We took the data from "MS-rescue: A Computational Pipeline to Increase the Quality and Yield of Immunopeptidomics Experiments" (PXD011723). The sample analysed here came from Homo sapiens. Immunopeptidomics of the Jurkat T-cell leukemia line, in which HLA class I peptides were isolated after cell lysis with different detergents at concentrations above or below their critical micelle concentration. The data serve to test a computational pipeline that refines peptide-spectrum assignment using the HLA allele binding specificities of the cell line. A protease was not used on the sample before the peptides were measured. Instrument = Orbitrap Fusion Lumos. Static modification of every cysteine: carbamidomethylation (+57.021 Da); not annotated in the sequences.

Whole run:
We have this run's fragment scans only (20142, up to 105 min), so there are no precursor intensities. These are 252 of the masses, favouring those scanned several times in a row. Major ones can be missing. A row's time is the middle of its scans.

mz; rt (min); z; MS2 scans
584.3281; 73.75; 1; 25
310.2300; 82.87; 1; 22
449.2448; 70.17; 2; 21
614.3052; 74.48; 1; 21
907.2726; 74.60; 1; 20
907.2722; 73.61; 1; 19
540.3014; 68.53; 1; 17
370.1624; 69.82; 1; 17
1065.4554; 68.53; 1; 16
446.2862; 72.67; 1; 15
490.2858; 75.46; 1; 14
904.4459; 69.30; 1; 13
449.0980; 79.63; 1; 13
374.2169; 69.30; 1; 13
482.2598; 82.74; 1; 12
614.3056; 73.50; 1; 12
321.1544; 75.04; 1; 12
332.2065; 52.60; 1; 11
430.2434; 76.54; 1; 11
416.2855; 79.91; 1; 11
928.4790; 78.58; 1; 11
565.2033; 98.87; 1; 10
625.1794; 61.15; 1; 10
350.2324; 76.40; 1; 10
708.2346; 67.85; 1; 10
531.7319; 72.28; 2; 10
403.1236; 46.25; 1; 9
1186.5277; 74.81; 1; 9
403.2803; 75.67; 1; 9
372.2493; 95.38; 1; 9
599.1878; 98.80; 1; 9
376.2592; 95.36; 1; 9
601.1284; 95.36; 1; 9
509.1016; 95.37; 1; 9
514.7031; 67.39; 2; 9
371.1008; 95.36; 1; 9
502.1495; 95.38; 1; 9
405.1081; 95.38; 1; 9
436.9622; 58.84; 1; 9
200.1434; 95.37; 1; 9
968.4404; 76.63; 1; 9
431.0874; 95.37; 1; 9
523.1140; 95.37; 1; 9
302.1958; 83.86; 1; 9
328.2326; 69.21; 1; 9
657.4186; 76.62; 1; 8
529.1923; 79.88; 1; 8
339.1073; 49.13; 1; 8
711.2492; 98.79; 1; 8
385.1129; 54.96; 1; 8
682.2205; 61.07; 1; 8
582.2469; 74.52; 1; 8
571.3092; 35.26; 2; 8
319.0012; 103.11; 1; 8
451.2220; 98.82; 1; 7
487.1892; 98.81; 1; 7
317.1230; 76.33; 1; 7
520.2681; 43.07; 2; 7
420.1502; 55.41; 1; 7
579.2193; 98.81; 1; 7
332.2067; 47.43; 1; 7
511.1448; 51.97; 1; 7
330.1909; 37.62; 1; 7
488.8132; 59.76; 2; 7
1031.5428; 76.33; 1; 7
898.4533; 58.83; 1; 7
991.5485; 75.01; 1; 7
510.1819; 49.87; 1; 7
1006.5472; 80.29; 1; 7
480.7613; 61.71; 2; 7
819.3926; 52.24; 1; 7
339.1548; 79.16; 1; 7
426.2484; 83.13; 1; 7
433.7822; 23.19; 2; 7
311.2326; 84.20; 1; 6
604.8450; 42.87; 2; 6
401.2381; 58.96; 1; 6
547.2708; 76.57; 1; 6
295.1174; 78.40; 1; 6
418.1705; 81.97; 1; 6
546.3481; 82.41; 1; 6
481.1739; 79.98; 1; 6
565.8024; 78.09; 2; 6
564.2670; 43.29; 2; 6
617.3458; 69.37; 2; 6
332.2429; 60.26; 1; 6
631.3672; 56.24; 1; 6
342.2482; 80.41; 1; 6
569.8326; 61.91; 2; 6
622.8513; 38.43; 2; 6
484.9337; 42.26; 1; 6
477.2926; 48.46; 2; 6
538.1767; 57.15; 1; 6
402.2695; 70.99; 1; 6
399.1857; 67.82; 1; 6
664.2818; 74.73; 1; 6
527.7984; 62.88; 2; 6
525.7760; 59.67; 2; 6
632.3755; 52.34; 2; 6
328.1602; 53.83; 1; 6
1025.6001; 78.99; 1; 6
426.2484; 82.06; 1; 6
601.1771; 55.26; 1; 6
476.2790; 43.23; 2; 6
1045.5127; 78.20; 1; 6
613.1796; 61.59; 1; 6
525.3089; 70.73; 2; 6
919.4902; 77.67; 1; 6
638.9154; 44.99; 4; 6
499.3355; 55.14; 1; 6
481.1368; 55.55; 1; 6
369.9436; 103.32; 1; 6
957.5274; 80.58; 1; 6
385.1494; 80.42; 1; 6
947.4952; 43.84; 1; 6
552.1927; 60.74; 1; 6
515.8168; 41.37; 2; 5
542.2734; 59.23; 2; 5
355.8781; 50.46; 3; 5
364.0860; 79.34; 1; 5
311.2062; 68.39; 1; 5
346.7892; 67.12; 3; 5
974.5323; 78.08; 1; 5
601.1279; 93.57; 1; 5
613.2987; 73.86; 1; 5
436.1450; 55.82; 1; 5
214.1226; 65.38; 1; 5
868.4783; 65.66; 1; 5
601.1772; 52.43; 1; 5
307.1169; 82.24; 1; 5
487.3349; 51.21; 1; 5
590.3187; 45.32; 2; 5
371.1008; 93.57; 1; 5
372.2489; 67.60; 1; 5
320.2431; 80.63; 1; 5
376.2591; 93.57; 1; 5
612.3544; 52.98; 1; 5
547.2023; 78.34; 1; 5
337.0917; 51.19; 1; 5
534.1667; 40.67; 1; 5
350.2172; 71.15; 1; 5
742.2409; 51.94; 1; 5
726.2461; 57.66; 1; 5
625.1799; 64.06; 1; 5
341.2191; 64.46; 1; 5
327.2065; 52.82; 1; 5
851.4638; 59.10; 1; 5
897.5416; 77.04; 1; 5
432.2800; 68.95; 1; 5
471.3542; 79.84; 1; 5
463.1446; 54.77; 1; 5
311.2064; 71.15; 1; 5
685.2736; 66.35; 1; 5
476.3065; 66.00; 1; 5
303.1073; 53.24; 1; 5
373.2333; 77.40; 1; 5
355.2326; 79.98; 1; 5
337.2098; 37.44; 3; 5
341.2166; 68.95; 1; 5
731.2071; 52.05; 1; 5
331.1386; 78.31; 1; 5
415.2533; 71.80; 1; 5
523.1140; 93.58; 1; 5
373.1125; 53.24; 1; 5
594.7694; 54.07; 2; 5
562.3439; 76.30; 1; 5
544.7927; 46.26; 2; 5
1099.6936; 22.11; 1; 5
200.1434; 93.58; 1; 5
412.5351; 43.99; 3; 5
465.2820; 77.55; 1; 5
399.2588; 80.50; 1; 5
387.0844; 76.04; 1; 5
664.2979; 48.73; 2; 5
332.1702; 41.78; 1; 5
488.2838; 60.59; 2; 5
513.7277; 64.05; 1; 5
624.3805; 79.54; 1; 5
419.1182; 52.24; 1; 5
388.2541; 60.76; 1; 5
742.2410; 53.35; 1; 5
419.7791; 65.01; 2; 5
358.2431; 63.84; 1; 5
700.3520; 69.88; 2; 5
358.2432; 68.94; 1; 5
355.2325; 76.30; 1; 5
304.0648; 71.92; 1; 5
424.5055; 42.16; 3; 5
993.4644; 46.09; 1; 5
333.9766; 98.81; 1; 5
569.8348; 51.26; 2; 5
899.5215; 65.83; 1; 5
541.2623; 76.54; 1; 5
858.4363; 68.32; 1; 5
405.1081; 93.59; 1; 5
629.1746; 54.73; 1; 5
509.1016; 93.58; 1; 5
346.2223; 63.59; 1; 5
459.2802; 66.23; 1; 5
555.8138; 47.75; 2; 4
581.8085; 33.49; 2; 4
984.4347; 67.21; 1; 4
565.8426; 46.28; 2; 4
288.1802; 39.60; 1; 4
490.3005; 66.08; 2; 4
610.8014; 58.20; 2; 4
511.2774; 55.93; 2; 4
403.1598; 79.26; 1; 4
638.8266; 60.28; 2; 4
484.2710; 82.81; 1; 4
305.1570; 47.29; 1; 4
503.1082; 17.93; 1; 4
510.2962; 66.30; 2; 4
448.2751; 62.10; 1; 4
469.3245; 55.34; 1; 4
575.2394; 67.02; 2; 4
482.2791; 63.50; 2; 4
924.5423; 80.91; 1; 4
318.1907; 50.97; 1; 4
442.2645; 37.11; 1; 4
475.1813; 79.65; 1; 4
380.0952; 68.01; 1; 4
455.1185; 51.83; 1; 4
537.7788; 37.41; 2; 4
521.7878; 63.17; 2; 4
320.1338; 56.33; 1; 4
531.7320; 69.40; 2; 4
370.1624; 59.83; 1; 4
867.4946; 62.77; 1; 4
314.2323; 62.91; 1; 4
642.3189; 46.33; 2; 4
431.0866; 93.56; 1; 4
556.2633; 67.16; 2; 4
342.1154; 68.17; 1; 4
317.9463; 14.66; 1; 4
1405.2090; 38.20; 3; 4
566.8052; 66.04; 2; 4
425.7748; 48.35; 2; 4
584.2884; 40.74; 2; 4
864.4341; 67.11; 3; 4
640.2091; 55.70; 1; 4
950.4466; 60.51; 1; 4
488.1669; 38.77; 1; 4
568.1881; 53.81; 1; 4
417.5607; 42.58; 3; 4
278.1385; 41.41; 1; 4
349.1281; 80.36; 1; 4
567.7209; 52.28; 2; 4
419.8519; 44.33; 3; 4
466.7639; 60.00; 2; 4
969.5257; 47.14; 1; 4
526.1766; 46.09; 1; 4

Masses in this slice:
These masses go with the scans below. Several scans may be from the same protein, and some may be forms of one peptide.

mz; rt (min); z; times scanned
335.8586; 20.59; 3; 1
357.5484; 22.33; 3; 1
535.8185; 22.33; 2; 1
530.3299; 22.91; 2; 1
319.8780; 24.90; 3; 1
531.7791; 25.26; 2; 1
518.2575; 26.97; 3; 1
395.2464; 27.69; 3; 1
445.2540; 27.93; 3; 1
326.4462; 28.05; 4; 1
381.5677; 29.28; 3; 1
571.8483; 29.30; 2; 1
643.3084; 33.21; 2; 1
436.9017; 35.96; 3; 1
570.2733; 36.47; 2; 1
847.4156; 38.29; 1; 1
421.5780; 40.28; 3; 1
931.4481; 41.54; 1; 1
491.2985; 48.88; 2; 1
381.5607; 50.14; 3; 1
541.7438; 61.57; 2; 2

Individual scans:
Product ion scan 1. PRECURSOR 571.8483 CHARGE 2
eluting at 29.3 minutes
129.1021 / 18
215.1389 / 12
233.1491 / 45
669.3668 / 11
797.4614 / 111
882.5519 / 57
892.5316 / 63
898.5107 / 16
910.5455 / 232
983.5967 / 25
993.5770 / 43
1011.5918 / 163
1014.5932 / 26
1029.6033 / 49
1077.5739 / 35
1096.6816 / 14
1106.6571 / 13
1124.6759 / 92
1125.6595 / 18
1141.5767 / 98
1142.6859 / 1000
Call: KPRTEGKITL (confidence 0.99)
Fragment ions: 233.1491: y2, 1014.5932: y9, 669.3668: b6, 797.4614: b7, 910.5455: b8, 1011.5918: b9, 215.1389: y2-H2O, 892.5316: b8-H2O, 993.5770: b9-H2O, 882.5519: a8, 983.5967: a9, 1142.6859: p

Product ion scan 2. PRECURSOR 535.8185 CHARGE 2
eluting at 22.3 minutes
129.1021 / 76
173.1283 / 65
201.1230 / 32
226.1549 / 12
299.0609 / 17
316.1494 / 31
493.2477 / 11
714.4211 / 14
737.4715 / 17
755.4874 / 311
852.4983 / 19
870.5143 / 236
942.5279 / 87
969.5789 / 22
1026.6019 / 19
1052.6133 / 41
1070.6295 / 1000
Call: TVDPNKRLK (confidence 0.90)
Fragment ions: 755.4874: y6, 870.5143: y7, 969.5789: y8, 201.1230: b2, 316.1494: b3, 129.1021: y1-H2O, 852.4983: y7-H2O, 173.1283: a2, 1070.6295: p

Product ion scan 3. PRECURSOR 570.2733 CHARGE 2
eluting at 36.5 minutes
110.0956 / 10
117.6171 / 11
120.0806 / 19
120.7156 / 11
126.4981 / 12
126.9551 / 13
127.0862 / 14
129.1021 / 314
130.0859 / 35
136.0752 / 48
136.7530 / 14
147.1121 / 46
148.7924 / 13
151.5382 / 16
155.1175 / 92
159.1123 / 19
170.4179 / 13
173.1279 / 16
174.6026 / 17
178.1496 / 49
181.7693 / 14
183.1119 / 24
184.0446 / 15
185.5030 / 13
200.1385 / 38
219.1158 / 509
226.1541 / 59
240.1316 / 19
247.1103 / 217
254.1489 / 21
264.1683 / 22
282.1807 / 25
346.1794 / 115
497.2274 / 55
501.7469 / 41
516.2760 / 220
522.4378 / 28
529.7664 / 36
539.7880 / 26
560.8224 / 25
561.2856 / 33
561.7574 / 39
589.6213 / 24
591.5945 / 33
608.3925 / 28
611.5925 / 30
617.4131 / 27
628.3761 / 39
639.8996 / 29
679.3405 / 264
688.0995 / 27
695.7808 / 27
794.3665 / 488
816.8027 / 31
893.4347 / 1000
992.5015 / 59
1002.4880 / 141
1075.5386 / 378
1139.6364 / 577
Call: M[Oxidation]VVDYPNSAK (confidence 0.99)
Fragment ions: 147.1121: y1, 516.2760: y5, 679.3405: y6, 794.3665: y7, 893.4347: y8, 992.5015: y9, 247.1103: b2, 346.1794: b3, 129.1021: y1-H2O, 130.0859: y1-NH3, 200.1385: y2-H2O, 183.1119: b2-CH4SO, 282.1807: b3-CH4SO, 219.1158: a2, 561.7574: p-NH3++, 136.0752: imm(Y)

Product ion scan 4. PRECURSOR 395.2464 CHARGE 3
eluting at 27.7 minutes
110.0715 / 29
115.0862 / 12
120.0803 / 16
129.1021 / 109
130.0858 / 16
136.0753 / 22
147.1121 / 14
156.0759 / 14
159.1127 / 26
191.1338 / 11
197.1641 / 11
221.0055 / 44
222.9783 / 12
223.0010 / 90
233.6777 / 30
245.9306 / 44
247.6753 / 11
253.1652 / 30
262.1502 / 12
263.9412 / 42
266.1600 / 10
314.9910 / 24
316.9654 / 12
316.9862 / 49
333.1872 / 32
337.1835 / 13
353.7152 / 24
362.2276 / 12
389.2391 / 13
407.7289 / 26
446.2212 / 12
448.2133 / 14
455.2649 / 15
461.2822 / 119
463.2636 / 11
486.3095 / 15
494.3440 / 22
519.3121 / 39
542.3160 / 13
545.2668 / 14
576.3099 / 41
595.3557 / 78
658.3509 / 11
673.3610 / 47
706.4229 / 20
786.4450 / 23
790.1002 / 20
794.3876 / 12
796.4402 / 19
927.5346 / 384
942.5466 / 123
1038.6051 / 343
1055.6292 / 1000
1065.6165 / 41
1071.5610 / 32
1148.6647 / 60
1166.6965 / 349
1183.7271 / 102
Call: KLRLPDASRK (confidence 0.99)
Fragment ions: 147.1121: y1, 461.2822: y4, 576.3099: y5, 673.3610: y6, 337.1835: y6++, 786.4450: y7, 942.5466: y8, 1055.6292: y9, 362.2276: b6++, 519.3121: b9++, 129.1021: y1-H2O, 130.0858: y1-NH3, 463.2636: y8-NH3++, 1038.6051: y9-NH3, 191.1338: b3-NH3++, 494.3440: b4-NH3, 247.6753: b4-NH3++, 706.4229: b6-NH3, 353.7152: b6-NH3++, 389.2391: p-H2O+++, 1183.7271: p

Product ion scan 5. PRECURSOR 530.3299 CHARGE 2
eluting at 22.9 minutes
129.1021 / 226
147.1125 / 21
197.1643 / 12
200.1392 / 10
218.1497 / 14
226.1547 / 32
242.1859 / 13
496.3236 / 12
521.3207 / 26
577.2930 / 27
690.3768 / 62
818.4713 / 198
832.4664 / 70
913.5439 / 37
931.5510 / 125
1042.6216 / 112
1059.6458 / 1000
Call: KIKLSNGTAK (confidence 0.99)
Fragment ions: 147.1125: y1, 218.1497: y2, 577.2930: y6, 690.3768: y7, 818.4713: y8, 931.5510: y9, 242.1859: b2, 913.5439: b9, 129.1021: y1-H2O, 200.1392: y2-H2O, 521.3207: p-H2O++, 1059.6458: p

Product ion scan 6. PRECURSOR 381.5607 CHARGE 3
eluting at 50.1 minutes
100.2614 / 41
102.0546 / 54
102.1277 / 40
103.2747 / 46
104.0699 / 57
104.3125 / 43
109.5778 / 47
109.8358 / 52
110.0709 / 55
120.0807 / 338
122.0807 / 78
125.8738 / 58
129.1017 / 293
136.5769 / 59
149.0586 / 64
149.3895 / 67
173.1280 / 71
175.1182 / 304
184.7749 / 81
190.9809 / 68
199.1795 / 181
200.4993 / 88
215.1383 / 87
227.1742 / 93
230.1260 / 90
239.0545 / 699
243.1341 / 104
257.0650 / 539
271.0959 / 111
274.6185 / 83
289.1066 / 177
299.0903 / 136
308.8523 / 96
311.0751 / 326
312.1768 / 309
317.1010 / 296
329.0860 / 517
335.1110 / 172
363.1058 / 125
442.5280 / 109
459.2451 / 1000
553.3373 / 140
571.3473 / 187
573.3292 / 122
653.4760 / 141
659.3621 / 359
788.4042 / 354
Call: KLLESIFHR (confidence 0.99)
Fragment ions: 175.1182: y1, 312.1768: y2, 459.2451: y3, 230.1260: y3++, 659.3621: y5, 788.4042: y6, 571.3473: b5, 553.3373: b5-H2O, 102.0546: imm(E), 110.0709: imm(H), 120.0807: imm(F)

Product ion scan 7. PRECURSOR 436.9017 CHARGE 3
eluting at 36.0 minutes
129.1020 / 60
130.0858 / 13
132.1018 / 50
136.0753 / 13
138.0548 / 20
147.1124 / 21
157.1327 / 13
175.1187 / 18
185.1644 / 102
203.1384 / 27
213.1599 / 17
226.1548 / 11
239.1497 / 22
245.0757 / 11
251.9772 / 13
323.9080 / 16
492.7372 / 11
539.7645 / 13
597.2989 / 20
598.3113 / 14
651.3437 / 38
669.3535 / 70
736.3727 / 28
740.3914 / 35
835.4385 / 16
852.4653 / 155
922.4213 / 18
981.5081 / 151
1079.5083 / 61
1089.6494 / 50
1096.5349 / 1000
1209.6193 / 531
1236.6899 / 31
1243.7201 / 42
Call: VIDEVRTGTYR (confidence 0.99)
Fragment ions: 175.1187: y1, 597.2989: y5, 852.4653: y7, 981.5081: y8, 1096.5349: y9, 1209.6193: y10, 213.1599: b2, 736.3727: y6-NH3, 835.4385: y7-NH3, 1079.5083: y9-NH3, 539.7645: y9-H2O++, 185.1644: a2, 245.0757: internal DE, 136.0753: imm(Y)

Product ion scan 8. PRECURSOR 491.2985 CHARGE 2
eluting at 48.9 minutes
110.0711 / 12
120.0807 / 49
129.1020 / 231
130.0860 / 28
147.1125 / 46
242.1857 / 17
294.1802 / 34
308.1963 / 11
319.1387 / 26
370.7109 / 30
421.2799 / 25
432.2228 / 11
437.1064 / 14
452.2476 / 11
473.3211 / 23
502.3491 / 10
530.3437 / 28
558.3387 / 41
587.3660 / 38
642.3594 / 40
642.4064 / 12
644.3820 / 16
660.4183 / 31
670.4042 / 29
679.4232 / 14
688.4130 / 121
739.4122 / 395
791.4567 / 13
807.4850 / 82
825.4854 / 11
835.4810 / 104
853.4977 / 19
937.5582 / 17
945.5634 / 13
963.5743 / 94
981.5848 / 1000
Call: RIFIGTFK (confidence 0.99)
Fragment ions: 147.1125: y1, 294.1802: y2, 452.2476: y4, 825.4854: y7, 530.3437: b4, 587.3660: b5, 688.4130: b6, 835.4810: b7, 129.1020: y1-H2O, 130.0860: y1-NH3, 670.4042: b6-H2O, 502.3491: a4, 660.4183: a6, 807.4850: a7, 981.5848: p, 120.0807: imm(F)

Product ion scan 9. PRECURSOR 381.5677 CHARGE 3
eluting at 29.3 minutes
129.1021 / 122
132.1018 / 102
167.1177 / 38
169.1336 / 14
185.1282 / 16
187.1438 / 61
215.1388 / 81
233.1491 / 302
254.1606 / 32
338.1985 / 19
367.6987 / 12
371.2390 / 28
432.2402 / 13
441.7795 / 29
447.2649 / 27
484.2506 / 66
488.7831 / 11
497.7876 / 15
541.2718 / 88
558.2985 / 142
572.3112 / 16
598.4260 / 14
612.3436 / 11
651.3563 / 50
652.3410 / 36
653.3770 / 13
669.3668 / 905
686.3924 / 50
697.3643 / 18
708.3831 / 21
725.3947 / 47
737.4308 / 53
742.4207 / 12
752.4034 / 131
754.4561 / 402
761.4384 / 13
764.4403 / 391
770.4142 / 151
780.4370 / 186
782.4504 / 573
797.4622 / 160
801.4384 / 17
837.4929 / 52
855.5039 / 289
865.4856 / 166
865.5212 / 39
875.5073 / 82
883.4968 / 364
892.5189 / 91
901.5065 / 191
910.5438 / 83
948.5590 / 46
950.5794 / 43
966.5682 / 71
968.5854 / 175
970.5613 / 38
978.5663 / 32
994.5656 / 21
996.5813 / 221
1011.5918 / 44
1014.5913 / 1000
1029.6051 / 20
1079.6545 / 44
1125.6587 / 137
The same neutral mass as scan 1, at another charge and at about the same time. The peaks in common include scan 1's b6, b7, b8, b9, y2 and y9.
Call: KPRTEGKITL (confidence 0.99)
Fragment ions: 132.1018: y1, 233.1491: y2, 761.4384: y7, 1014.5913: y9, 612.3436: b5, 669.3668: b6, 797.4622: b7, 910.5438: b8, 1011.5918: b9, 215.1388: y2-H2O, 996.5813: y9-H2O, 651.3563: b6-H2O, 652.3410: b6-NH3, 780.4370: b7-NH3, 447.2649: b8-NH3++, 994.5656: b9-NH3, 497.7876: b9-NH3++, 254.1606: internal PR, 484.2506: internal PRTE, 541.2718: internal PRTEG

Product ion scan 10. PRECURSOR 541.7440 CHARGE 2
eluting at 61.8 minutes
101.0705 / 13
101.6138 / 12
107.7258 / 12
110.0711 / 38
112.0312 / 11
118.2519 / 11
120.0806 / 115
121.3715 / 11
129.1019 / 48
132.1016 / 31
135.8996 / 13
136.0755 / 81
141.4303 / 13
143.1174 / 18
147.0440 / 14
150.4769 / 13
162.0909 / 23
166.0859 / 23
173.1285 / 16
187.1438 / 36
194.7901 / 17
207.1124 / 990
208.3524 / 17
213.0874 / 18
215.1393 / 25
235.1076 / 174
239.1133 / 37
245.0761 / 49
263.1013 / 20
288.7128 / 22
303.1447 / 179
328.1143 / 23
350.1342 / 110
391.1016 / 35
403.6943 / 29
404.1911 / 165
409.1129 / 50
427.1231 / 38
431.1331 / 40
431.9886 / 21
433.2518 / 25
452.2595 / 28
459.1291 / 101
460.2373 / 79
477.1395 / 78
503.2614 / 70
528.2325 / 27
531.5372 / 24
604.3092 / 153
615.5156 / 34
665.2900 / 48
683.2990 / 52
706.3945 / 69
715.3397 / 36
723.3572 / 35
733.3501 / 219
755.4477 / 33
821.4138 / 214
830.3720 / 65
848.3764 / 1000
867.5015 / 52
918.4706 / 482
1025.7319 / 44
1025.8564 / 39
Call: SFDETVTHF (confidence 0.99)
Fragment ions: 166.0859: y1, 303.1447: y2, 404.1911: y3, 503.2614: y4, 604.3092: y5, 733.3501: y6, 848.3764: y7, 235.1076: b2, 350.1342: b3, 715.3397: y6-H2O, 830.3720: y7-H2O, 207.1124: a2, 239.1133: internal TH, 245.0761: internal DE, 263.1013: internal FD, 110.0711: imm(H), 120.0806: imm(F)

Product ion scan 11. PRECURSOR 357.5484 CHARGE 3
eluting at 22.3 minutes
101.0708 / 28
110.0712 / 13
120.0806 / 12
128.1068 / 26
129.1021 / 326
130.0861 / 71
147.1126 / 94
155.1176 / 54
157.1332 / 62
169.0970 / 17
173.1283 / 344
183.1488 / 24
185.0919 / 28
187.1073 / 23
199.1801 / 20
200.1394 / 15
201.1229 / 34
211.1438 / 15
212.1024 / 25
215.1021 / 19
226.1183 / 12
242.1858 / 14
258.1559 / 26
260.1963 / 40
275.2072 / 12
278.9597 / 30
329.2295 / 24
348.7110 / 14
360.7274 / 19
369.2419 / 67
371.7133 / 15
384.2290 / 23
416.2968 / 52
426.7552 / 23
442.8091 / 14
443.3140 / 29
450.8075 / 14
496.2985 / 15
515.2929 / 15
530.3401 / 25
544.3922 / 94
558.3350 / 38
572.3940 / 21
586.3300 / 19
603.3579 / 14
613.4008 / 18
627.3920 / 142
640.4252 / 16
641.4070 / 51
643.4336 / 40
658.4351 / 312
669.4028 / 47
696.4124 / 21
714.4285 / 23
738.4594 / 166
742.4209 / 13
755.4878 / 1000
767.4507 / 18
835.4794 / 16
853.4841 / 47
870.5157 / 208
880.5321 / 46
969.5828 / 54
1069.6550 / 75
Same neutral mass as scan 2, in a different charge state and at about the same time. The peaks in common include that scan's b2, y6, y7 and y8.
Call: TVDPNKRLK (confidence 0.99)
Fragment ions: 147.1126: y1, 260.1963: y2, 416.2968: y3, 544.3922: y4, 658.4351: y5, 755.4878: y6, 870.5157: y7, 969.5828: y8, 201.1229: b2, 129.1021: y1-H2O, 130.0861: y1-NH3, 242.1858: y2-H2O, 200.1394: y3-NH3++, 641.4070: y5-NH3, 738.4594: y6-NH3, 853.4841: y7-NH3, 426.7552: y7-H2O++, 173.1283: a2, 187.1073: internal VD-CO, 212.1024: internal PN, 215.1021: internal VD, 496.2985: internal PNKR

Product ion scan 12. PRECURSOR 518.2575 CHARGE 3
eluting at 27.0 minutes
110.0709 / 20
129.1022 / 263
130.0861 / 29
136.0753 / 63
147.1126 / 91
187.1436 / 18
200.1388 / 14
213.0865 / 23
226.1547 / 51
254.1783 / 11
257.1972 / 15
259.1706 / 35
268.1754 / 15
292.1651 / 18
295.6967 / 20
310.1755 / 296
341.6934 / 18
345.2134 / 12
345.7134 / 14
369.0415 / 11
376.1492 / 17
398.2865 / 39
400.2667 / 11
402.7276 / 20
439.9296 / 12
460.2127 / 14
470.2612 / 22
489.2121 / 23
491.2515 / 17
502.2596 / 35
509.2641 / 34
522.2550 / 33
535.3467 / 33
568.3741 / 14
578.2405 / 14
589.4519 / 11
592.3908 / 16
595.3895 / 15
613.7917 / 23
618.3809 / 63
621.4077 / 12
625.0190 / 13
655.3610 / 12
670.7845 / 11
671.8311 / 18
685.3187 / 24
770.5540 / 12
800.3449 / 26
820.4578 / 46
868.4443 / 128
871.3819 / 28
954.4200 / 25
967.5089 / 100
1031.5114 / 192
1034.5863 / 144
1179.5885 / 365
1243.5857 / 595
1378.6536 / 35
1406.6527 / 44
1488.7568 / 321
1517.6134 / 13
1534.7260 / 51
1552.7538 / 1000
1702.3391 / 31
Call: RLKHM[Oxidation]ADYPDYK (confidence 0.99)
Fragment ions: 147.1126: y1, 310.1755: y2, 522.2550: y4, 685.3187: y5, 800.3449: y6, 871.3819: y7, 578.2405: y9++, 398.2865: b3, 535.3467: b4, 268.1754: b4++, 341.6934: b5++, 868.4443: b7, 1031.5114: b8, 1243.5857: b10, 1406.6527: b11, 129.1022: y1-H2O, 130.0861: y1-NH3, 292.1651: y2-H2O, 954.4200: y8-CH4SO, 1378.6536: y11-H2O, 259.1706: b4-H2O++, 618.3809: b5-CH4SO, 967.5089: b8-CH4SO, 1179.5885: b10-CH4SO, 1552.7538: p, 376.1492: internal DYP, 110.0709: imm(H), 136.0753: imm(Y)

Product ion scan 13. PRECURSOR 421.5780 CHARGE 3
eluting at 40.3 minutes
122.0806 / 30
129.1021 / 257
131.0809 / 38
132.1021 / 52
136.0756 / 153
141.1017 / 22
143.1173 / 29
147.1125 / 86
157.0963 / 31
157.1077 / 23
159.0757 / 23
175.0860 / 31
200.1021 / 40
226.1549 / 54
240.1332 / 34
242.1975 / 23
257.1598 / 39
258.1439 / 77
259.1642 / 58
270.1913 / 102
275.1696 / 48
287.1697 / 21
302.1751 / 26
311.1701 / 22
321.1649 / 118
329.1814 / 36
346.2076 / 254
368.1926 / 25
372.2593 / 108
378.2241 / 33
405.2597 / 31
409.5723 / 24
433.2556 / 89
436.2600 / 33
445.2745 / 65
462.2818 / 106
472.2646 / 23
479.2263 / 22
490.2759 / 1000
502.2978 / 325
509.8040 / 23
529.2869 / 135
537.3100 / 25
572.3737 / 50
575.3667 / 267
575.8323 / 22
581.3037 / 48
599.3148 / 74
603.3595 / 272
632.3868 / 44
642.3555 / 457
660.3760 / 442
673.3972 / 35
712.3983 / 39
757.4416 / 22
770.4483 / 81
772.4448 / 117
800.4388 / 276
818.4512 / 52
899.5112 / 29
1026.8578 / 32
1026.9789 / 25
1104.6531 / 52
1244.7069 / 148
Call: RLYGLGTGVAQK (confidence 0.99)
Fragment ions: 147.1125: y1, 275.1696: y2, 346.2076: y3, 445.2745: y4, 502.2978: y5, 302.1751: y6++, 270.1913: b2, 433.2556: b3, 490.2759: b4, 603.3595: b5, 660.3760: b6, 818.4512: b8, 129.1021: y1-H2O, 257.1598: y2-H2O, 258.1439: y2-NH3, 329.1814: y3-NH3, 642.3555: y7-H2O, 378.2241: y8-H2O++, 472.2646: b4-H2O, 800.4388: b8-H2O, 899.5112: b9-H2O, 242.1975: a2, 405.2597: a3, 462.2818: a4, 575.3667: a5, 632.3868: a6, 131.0809: internal GT-CO, 157.0963: internal GV, 159.0757: internal GT, 200.1021: internal AQ, 136.0756: imm(Y)

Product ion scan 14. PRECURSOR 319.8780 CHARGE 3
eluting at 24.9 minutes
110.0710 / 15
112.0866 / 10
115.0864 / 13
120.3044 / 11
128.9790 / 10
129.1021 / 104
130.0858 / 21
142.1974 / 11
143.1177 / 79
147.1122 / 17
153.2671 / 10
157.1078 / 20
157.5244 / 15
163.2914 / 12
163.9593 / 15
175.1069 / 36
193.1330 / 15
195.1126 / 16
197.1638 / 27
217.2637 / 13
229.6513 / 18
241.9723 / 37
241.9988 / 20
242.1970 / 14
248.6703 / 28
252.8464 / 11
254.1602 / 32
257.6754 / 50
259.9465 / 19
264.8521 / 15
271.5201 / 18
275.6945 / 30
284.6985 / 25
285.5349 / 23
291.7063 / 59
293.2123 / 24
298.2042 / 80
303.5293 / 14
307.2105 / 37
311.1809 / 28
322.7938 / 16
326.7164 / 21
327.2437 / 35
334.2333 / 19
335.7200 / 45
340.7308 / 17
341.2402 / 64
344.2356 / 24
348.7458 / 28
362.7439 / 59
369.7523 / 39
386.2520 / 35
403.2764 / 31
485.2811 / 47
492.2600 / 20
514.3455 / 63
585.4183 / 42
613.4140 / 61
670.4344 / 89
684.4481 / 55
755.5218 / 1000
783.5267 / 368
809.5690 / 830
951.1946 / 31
Call: RTKKVGIVG (confidence 0.99)
Fragment ions: 175.1069: y2, 386.2520: b3, 514.3455: b4, 257.6754: b4++, 613.4140: b5, 307.2105: b5++, 670.4344: b6, 335.7200: b6++, 783.5267: b7, 248.6703: b4-H2O++, 298.2042: b5-H2O++, 326.7164: b6-H2O++, 585.4183: a5, 755.5218: a7, 112.0866: imm(R-NH3)

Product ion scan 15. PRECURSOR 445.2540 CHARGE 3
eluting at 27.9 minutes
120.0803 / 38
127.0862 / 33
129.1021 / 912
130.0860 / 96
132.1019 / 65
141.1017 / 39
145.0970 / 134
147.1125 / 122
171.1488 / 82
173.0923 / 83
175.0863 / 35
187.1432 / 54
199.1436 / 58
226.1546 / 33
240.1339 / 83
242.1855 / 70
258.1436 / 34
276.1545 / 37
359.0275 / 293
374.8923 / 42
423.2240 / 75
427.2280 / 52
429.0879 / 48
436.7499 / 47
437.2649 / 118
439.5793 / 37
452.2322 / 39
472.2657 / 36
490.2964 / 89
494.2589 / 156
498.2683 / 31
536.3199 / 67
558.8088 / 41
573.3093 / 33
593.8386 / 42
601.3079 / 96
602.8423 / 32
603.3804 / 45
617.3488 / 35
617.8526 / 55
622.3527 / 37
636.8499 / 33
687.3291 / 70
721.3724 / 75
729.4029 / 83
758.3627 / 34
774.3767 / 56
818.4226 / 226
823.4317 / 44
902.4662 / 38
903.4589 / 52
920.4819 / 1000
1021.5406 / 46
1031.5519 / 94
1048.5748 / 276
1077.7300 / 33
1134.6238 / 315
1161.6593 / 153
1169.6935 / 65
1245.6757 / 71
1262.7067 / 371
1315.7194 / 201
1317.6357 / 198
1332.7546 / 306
Call: ATLKPSNKAFEK (confidence 0.99)
Fragment ions: 147.1125: y1, 276.1545: y2, 423.2240: y3, 494.2589: y4, 622.3527: y5, 823.4317: y7, 920.4819: y8, 1048.5748: y9, 1161.6593: y10, 1262.7067: y11, 173.0923: b2, 129.1021: y1-H2O, 130.0860: y1-NH3, 258.1436: y2-H2O, 902.4662: y8-H2O, 903.4589: y8-NH3, 452.2322: y8-NH3++, 1031.5519: y9-NH3, 1245.6757: y11-NH3, 145.0970: a2, 439.5793: p-NH3+++, 226.1546: internal KP, 242.1855: internal LK, 427.2280: internal KPSN, 498.2683: internal PSNKA, 120.0803: imm(F)

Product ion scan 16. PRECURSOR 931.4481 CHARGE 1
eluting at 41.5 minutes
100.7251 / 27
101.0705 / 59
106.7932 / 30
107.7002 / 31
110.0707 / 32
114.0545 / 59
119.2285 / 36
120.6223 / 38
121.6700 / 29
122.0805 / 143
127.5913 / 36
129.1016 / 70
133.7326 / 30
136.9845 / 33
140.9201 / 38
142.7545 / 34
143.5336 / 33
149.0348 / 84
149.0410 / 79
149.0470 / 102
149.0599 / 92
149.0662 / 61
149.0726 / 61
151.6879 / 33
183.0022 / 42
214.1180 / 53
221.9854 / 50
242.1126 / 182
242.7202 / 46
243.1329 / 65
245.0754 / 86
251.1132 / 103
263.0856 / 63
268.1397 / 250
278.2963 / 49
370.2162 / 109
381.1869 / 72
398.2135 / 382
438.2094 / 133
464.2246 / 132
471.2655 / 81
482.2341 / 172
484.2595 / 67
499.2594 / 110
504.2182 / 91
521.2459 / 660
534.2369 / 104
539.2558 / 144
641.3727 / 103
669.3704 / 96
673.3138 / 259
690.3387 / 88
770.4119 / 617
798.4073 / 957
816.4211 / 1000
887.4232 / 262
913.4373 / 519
Call: [Acetyl]-AQRTGLED (confidence 0.99)
Fragment ions: 263.0856: y2, 534.2369: y5, 690.3387: y6, 114.0545: b1, 242.1126: b2, 398.2135: b3, 499.2594: b4, 669.3704: b6, 798.4073: b7, 245.0754: y2-H2O, 673.3138: y6-NH3, 482.2341: b4-NH3, 539.2558: b5-NH3, 214.1180: a2, 370.2162: a3, 471.2655: a4, 641.3727: a6, 770.4119: a7, 913.4373: p-H2O, 101.0705: imm(Q)

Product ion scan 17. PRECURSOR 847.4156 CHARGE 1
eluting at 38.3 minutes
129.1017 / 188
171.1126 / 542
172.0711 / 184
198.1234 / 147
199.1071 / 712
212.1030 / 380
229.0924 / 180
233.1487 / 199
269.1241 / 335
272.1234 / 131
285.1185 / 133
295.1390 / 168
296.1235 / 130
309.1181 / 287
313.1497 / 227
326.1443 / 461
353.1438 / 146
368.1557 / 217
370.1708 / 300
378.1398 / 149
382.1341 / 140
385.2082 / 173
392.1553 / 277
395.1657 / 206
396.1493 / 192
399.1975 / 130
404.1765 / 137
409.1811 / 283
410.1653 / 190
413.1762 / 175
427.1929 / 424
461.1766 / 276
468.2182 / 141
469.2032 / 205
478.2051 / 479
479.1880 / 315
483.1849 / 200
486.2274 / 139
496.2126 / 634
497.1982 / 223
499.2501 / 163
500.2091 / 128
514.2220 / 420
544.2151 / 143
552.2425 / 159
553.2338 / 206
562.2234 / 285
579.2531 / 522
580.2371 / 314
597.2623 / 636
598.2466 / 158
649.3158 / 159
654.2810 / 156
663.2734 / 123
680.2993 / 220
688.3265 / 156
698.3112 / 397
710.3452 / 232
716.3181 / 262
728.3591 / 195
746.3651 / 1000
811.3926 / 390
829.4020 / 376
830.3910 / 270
Call: TPNGGSTTL (confidence 0.99)
Fragment ions: 233.1487: y2, 649.3158: y7, 746.3651: y8, 199.1071: b2, 313.1497: b3, 370.1708: b4, 427.1929: b5, 514.2220: b6, 716.3181: b8, 728.3591: y8-H2O, 353.1438: b4-NH3, 409.1811: b5-H2O, 410.1653: b5-NH3, 496.2126: b6-H2O, 497.1982: b6-NH3, 597.2623: b7-H2O, 598.2466: b7-NH3, 698.3112: b8-H2O, 171.1126: a2, 399.1975: a5, 486.2274: a6, 688.3265: a8, 829.4020: p-H2O, 830.3910: p-NH3, 172.0711: internal NG, 212.1030: internal PN, 229.0924: internal NGG, 269.1241: internal PNG, 326.1443: internal PNGG, 413.1762: internal PNGGS

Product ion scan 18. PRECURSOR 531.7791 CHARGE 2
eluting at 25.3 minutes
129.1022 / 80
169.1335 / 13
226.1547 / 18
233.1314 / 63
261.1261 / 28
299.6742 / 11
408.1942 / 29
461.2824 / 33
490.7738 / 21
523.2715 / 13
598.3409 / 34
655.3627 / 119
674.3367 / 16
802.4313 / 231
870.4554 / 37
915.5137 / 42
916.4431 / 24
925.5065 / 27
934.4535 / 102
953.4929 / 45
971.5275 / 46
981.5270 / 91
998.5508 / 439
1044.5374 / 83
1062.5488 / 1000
Call: M[Oxidation]LFGHGTRK (confidence 0.99)
Fragment ions: 461.2824: y4, 598.3409: y5, 299.6742: y5++, 655.3627: y6, 802.4313: y7, 915.5137: y8, 261.1261: b2, 408.1942: b3, 916.4431: b8, 129.1022: y1-H2O, 233.1314: a2, 1062.5488: p

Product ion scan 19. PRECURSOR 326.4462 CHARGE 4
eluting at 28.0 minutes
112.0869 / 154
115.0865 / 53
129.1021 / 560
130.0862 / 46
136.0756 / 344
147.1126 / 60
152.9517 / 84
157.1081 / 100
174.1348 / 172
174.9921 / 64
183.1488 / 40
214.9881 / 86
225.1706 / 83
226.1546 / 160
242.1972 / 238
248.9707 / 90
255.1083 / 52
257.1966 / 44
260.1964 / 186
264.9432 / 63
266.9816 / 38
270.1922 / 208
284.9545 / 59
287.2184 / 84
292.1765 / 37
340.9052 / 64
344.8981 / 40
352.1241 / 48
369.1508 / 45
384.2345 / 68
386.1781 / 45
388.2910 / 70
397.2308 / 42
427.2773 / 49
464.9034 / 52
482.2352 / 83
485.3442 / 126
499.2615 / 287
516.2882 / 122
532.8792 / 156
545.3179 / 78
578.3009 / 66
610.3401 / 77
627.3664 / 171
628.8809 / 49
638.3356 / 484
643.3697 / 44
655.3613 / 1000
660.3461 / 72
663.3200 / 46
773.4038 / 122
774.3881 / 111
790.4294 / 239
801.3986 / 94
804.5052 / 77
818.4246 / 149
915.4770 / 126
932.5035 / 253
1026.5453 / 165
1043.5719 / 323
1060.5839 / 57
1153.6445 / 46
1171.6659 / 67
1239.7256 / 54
Call: RLNDRYPKKL (confidence 0.99)
Fragment ions: 260.1964: y2, 388.2910: y3, 485.3442: y4, 804.5052: y6, 270.1922: b2, 384.2345: b3, 499.2615: b4, 655.3613: b5, 818.4246: b6, 915.4770: b7, 1043.5719: b8, 1171.6659: b9, 482.2352: b4-NH3, 638.3356: b5-NH3, 801.3986: b6-NH3, 1026.5453: b8-NH3, 242.1972: a2, 627.3664: a5, 790.4294: a6, 226.1546: internal PK, 257.1966: internal KK, 386.1781: internal NDR, 545.3179: internal RYPK, 112.0869: imm(R-NH3), 136.0756: imm(Y)

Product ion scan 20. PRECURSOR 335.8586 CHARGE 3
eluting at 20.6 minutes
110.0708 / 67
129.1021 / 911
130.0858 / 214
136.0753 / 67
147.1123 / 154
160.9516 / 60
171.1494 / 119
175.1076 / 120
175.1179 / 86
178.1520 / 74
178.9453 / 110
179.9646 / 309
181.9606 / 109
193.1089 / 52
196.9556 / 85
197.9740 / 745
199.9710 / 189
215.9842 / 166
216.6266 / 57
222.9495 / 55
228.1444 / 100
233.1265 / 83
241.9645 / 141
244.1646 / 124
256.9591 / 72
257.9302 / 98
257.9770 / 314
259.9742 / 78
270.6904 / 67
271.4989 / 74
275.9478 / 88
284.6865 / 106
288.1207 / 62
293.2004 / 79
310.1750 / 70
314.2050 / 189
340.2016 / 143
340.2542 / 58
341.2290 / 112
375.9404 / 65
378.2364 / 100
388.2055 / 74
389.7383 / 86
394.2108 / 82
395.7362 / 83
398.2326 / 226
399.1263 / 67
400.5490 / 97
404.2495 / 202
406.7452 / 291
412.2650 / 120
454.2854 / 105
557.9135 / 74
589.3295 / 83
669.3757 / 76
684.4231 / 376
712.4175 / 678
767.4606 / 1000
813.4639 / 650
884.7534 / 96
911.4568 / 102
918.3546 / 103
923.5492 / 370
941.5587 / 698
Call: RALARSGM[Oxidation]K (confidence 0.90)
Fragment ions: 147.1123: y1, 228.1444: b2, 341.2290: b3, 412.2650: b4, 284.6865: b5++, 712.4175: b7, 129.1021: y1-H2O, 130.0858: y1-NH3, 684.4231: a7

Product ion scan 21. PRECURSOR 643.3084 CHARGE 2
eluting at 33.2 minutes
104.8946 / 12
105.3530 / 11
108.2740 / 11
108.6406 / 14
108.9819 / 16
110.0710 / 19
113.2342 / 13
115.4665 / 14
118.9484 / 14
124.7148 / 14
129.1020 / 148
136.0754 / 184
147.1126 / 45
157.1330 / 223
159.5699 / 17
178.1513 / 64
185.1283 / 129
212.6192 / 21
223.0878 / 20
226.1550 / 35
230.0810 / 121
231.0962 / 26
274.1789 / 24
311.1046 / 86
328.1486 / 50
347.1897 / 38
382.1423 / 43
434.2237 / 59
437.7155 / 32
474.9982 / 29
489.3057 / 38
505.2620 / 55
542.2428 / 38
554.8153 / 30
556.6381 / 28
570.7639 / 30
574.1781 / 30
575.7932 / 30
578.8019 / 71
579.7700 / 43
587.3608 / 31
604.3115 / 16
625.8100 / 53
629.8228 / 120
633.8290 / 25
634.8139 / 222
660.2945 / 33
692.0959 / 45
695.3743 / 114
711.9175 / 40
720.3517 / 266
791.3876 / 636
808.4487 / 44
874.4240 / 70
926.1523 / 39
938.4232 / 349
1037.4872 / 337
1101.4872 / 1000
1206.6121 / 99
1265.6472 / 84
Call: AIYM[Oxidation]ASQASAEK (confidence 0.99)
Fragment ions: 147.1126: y1, 347.1897: y3, 434.2237: y4, 505.2620: y5, 720.3517: y7, 791.3876: y8, 938.4232: y9, 1101.4872: y10, 185.1283: b2, 129.1020: y1-H2O, 874.4240: y9-CH4SO, 1037.4872: y10-CH4SO, 542.2428: y10-H2O++, 157.1330: a2, 311.1046: internal YM[Oxidation], 382.1423: internal YM[Oxidation]A, 136.0754: imm(Y)

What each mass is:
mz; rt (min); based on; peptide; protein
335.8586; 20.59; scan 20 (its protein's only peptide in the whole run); RALARSGM[Oxidation]K; RPS14 (rests on one peptide)
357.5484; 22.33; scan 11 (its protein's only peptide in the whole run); TVDPNKRLK; RPS6KA5 (rests on one peptide)
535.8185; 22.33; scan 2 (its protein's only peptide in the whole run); TVDPNKRLK; RPS6KA5 (rests on one peptide)
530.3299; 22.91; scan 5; KIKLSNGTAK; ARL4C
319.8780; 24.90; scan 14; RTKKVGIVG; RPL37A
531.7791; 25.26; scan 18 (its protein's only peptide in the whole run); M[Oxidation]LFGHGTRK; RSAD1 (rests on one peptide)
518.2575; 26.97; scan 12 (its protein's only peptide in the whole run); RLKHM[Oxidation]ADYPDYK; SOX12 (or a close relative) (rests on one peptide)
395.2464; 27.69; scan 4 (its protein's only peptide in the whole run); KLRLPDASRK; MAP1A (rests on one peptide)
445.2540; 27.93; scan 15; ATLKPSNKAFEK; POLR2A
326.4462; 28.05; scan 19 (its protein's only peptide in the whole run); RLNDRYPKKL; TUBG2 (or a close relative) (rests on one peptide)
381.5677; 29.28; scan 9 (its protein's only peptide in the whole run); KPRTEGKITL; PPP2R3B (rests on one peptide)
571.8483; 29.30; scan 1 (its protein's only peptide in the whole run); KPRTEGKITL; PPP2R3B (rests on one peptide)
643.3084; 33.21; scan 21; AIYM[Oxidation]ASQASAEK; GTF2B
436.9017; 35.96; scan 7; VIDEVRTGTYR; TUBA1A (or a close relative)
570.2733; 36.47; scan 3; M[Oxidation]VVDYPNSAK; BUD23
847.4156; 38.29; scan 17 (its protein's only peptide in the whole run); TPNGGSTTL; NBDY (rests on one peptide)
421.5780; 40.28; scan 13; RLYGLGTGVAQK; CNOT8
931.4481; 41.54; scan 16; [Acetyl]-AQRTGLED; MYH10
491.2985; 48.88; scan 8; RIFIGTFK; SNRPN (or a close relative)
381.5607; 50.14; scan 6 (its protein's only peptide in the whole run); KLLESIFHR; UBE2Q1 (rests on one peptide)
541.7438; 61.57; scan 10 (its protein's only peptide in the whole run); SFDETVTHF; TOPBP1 (rests on one peptide)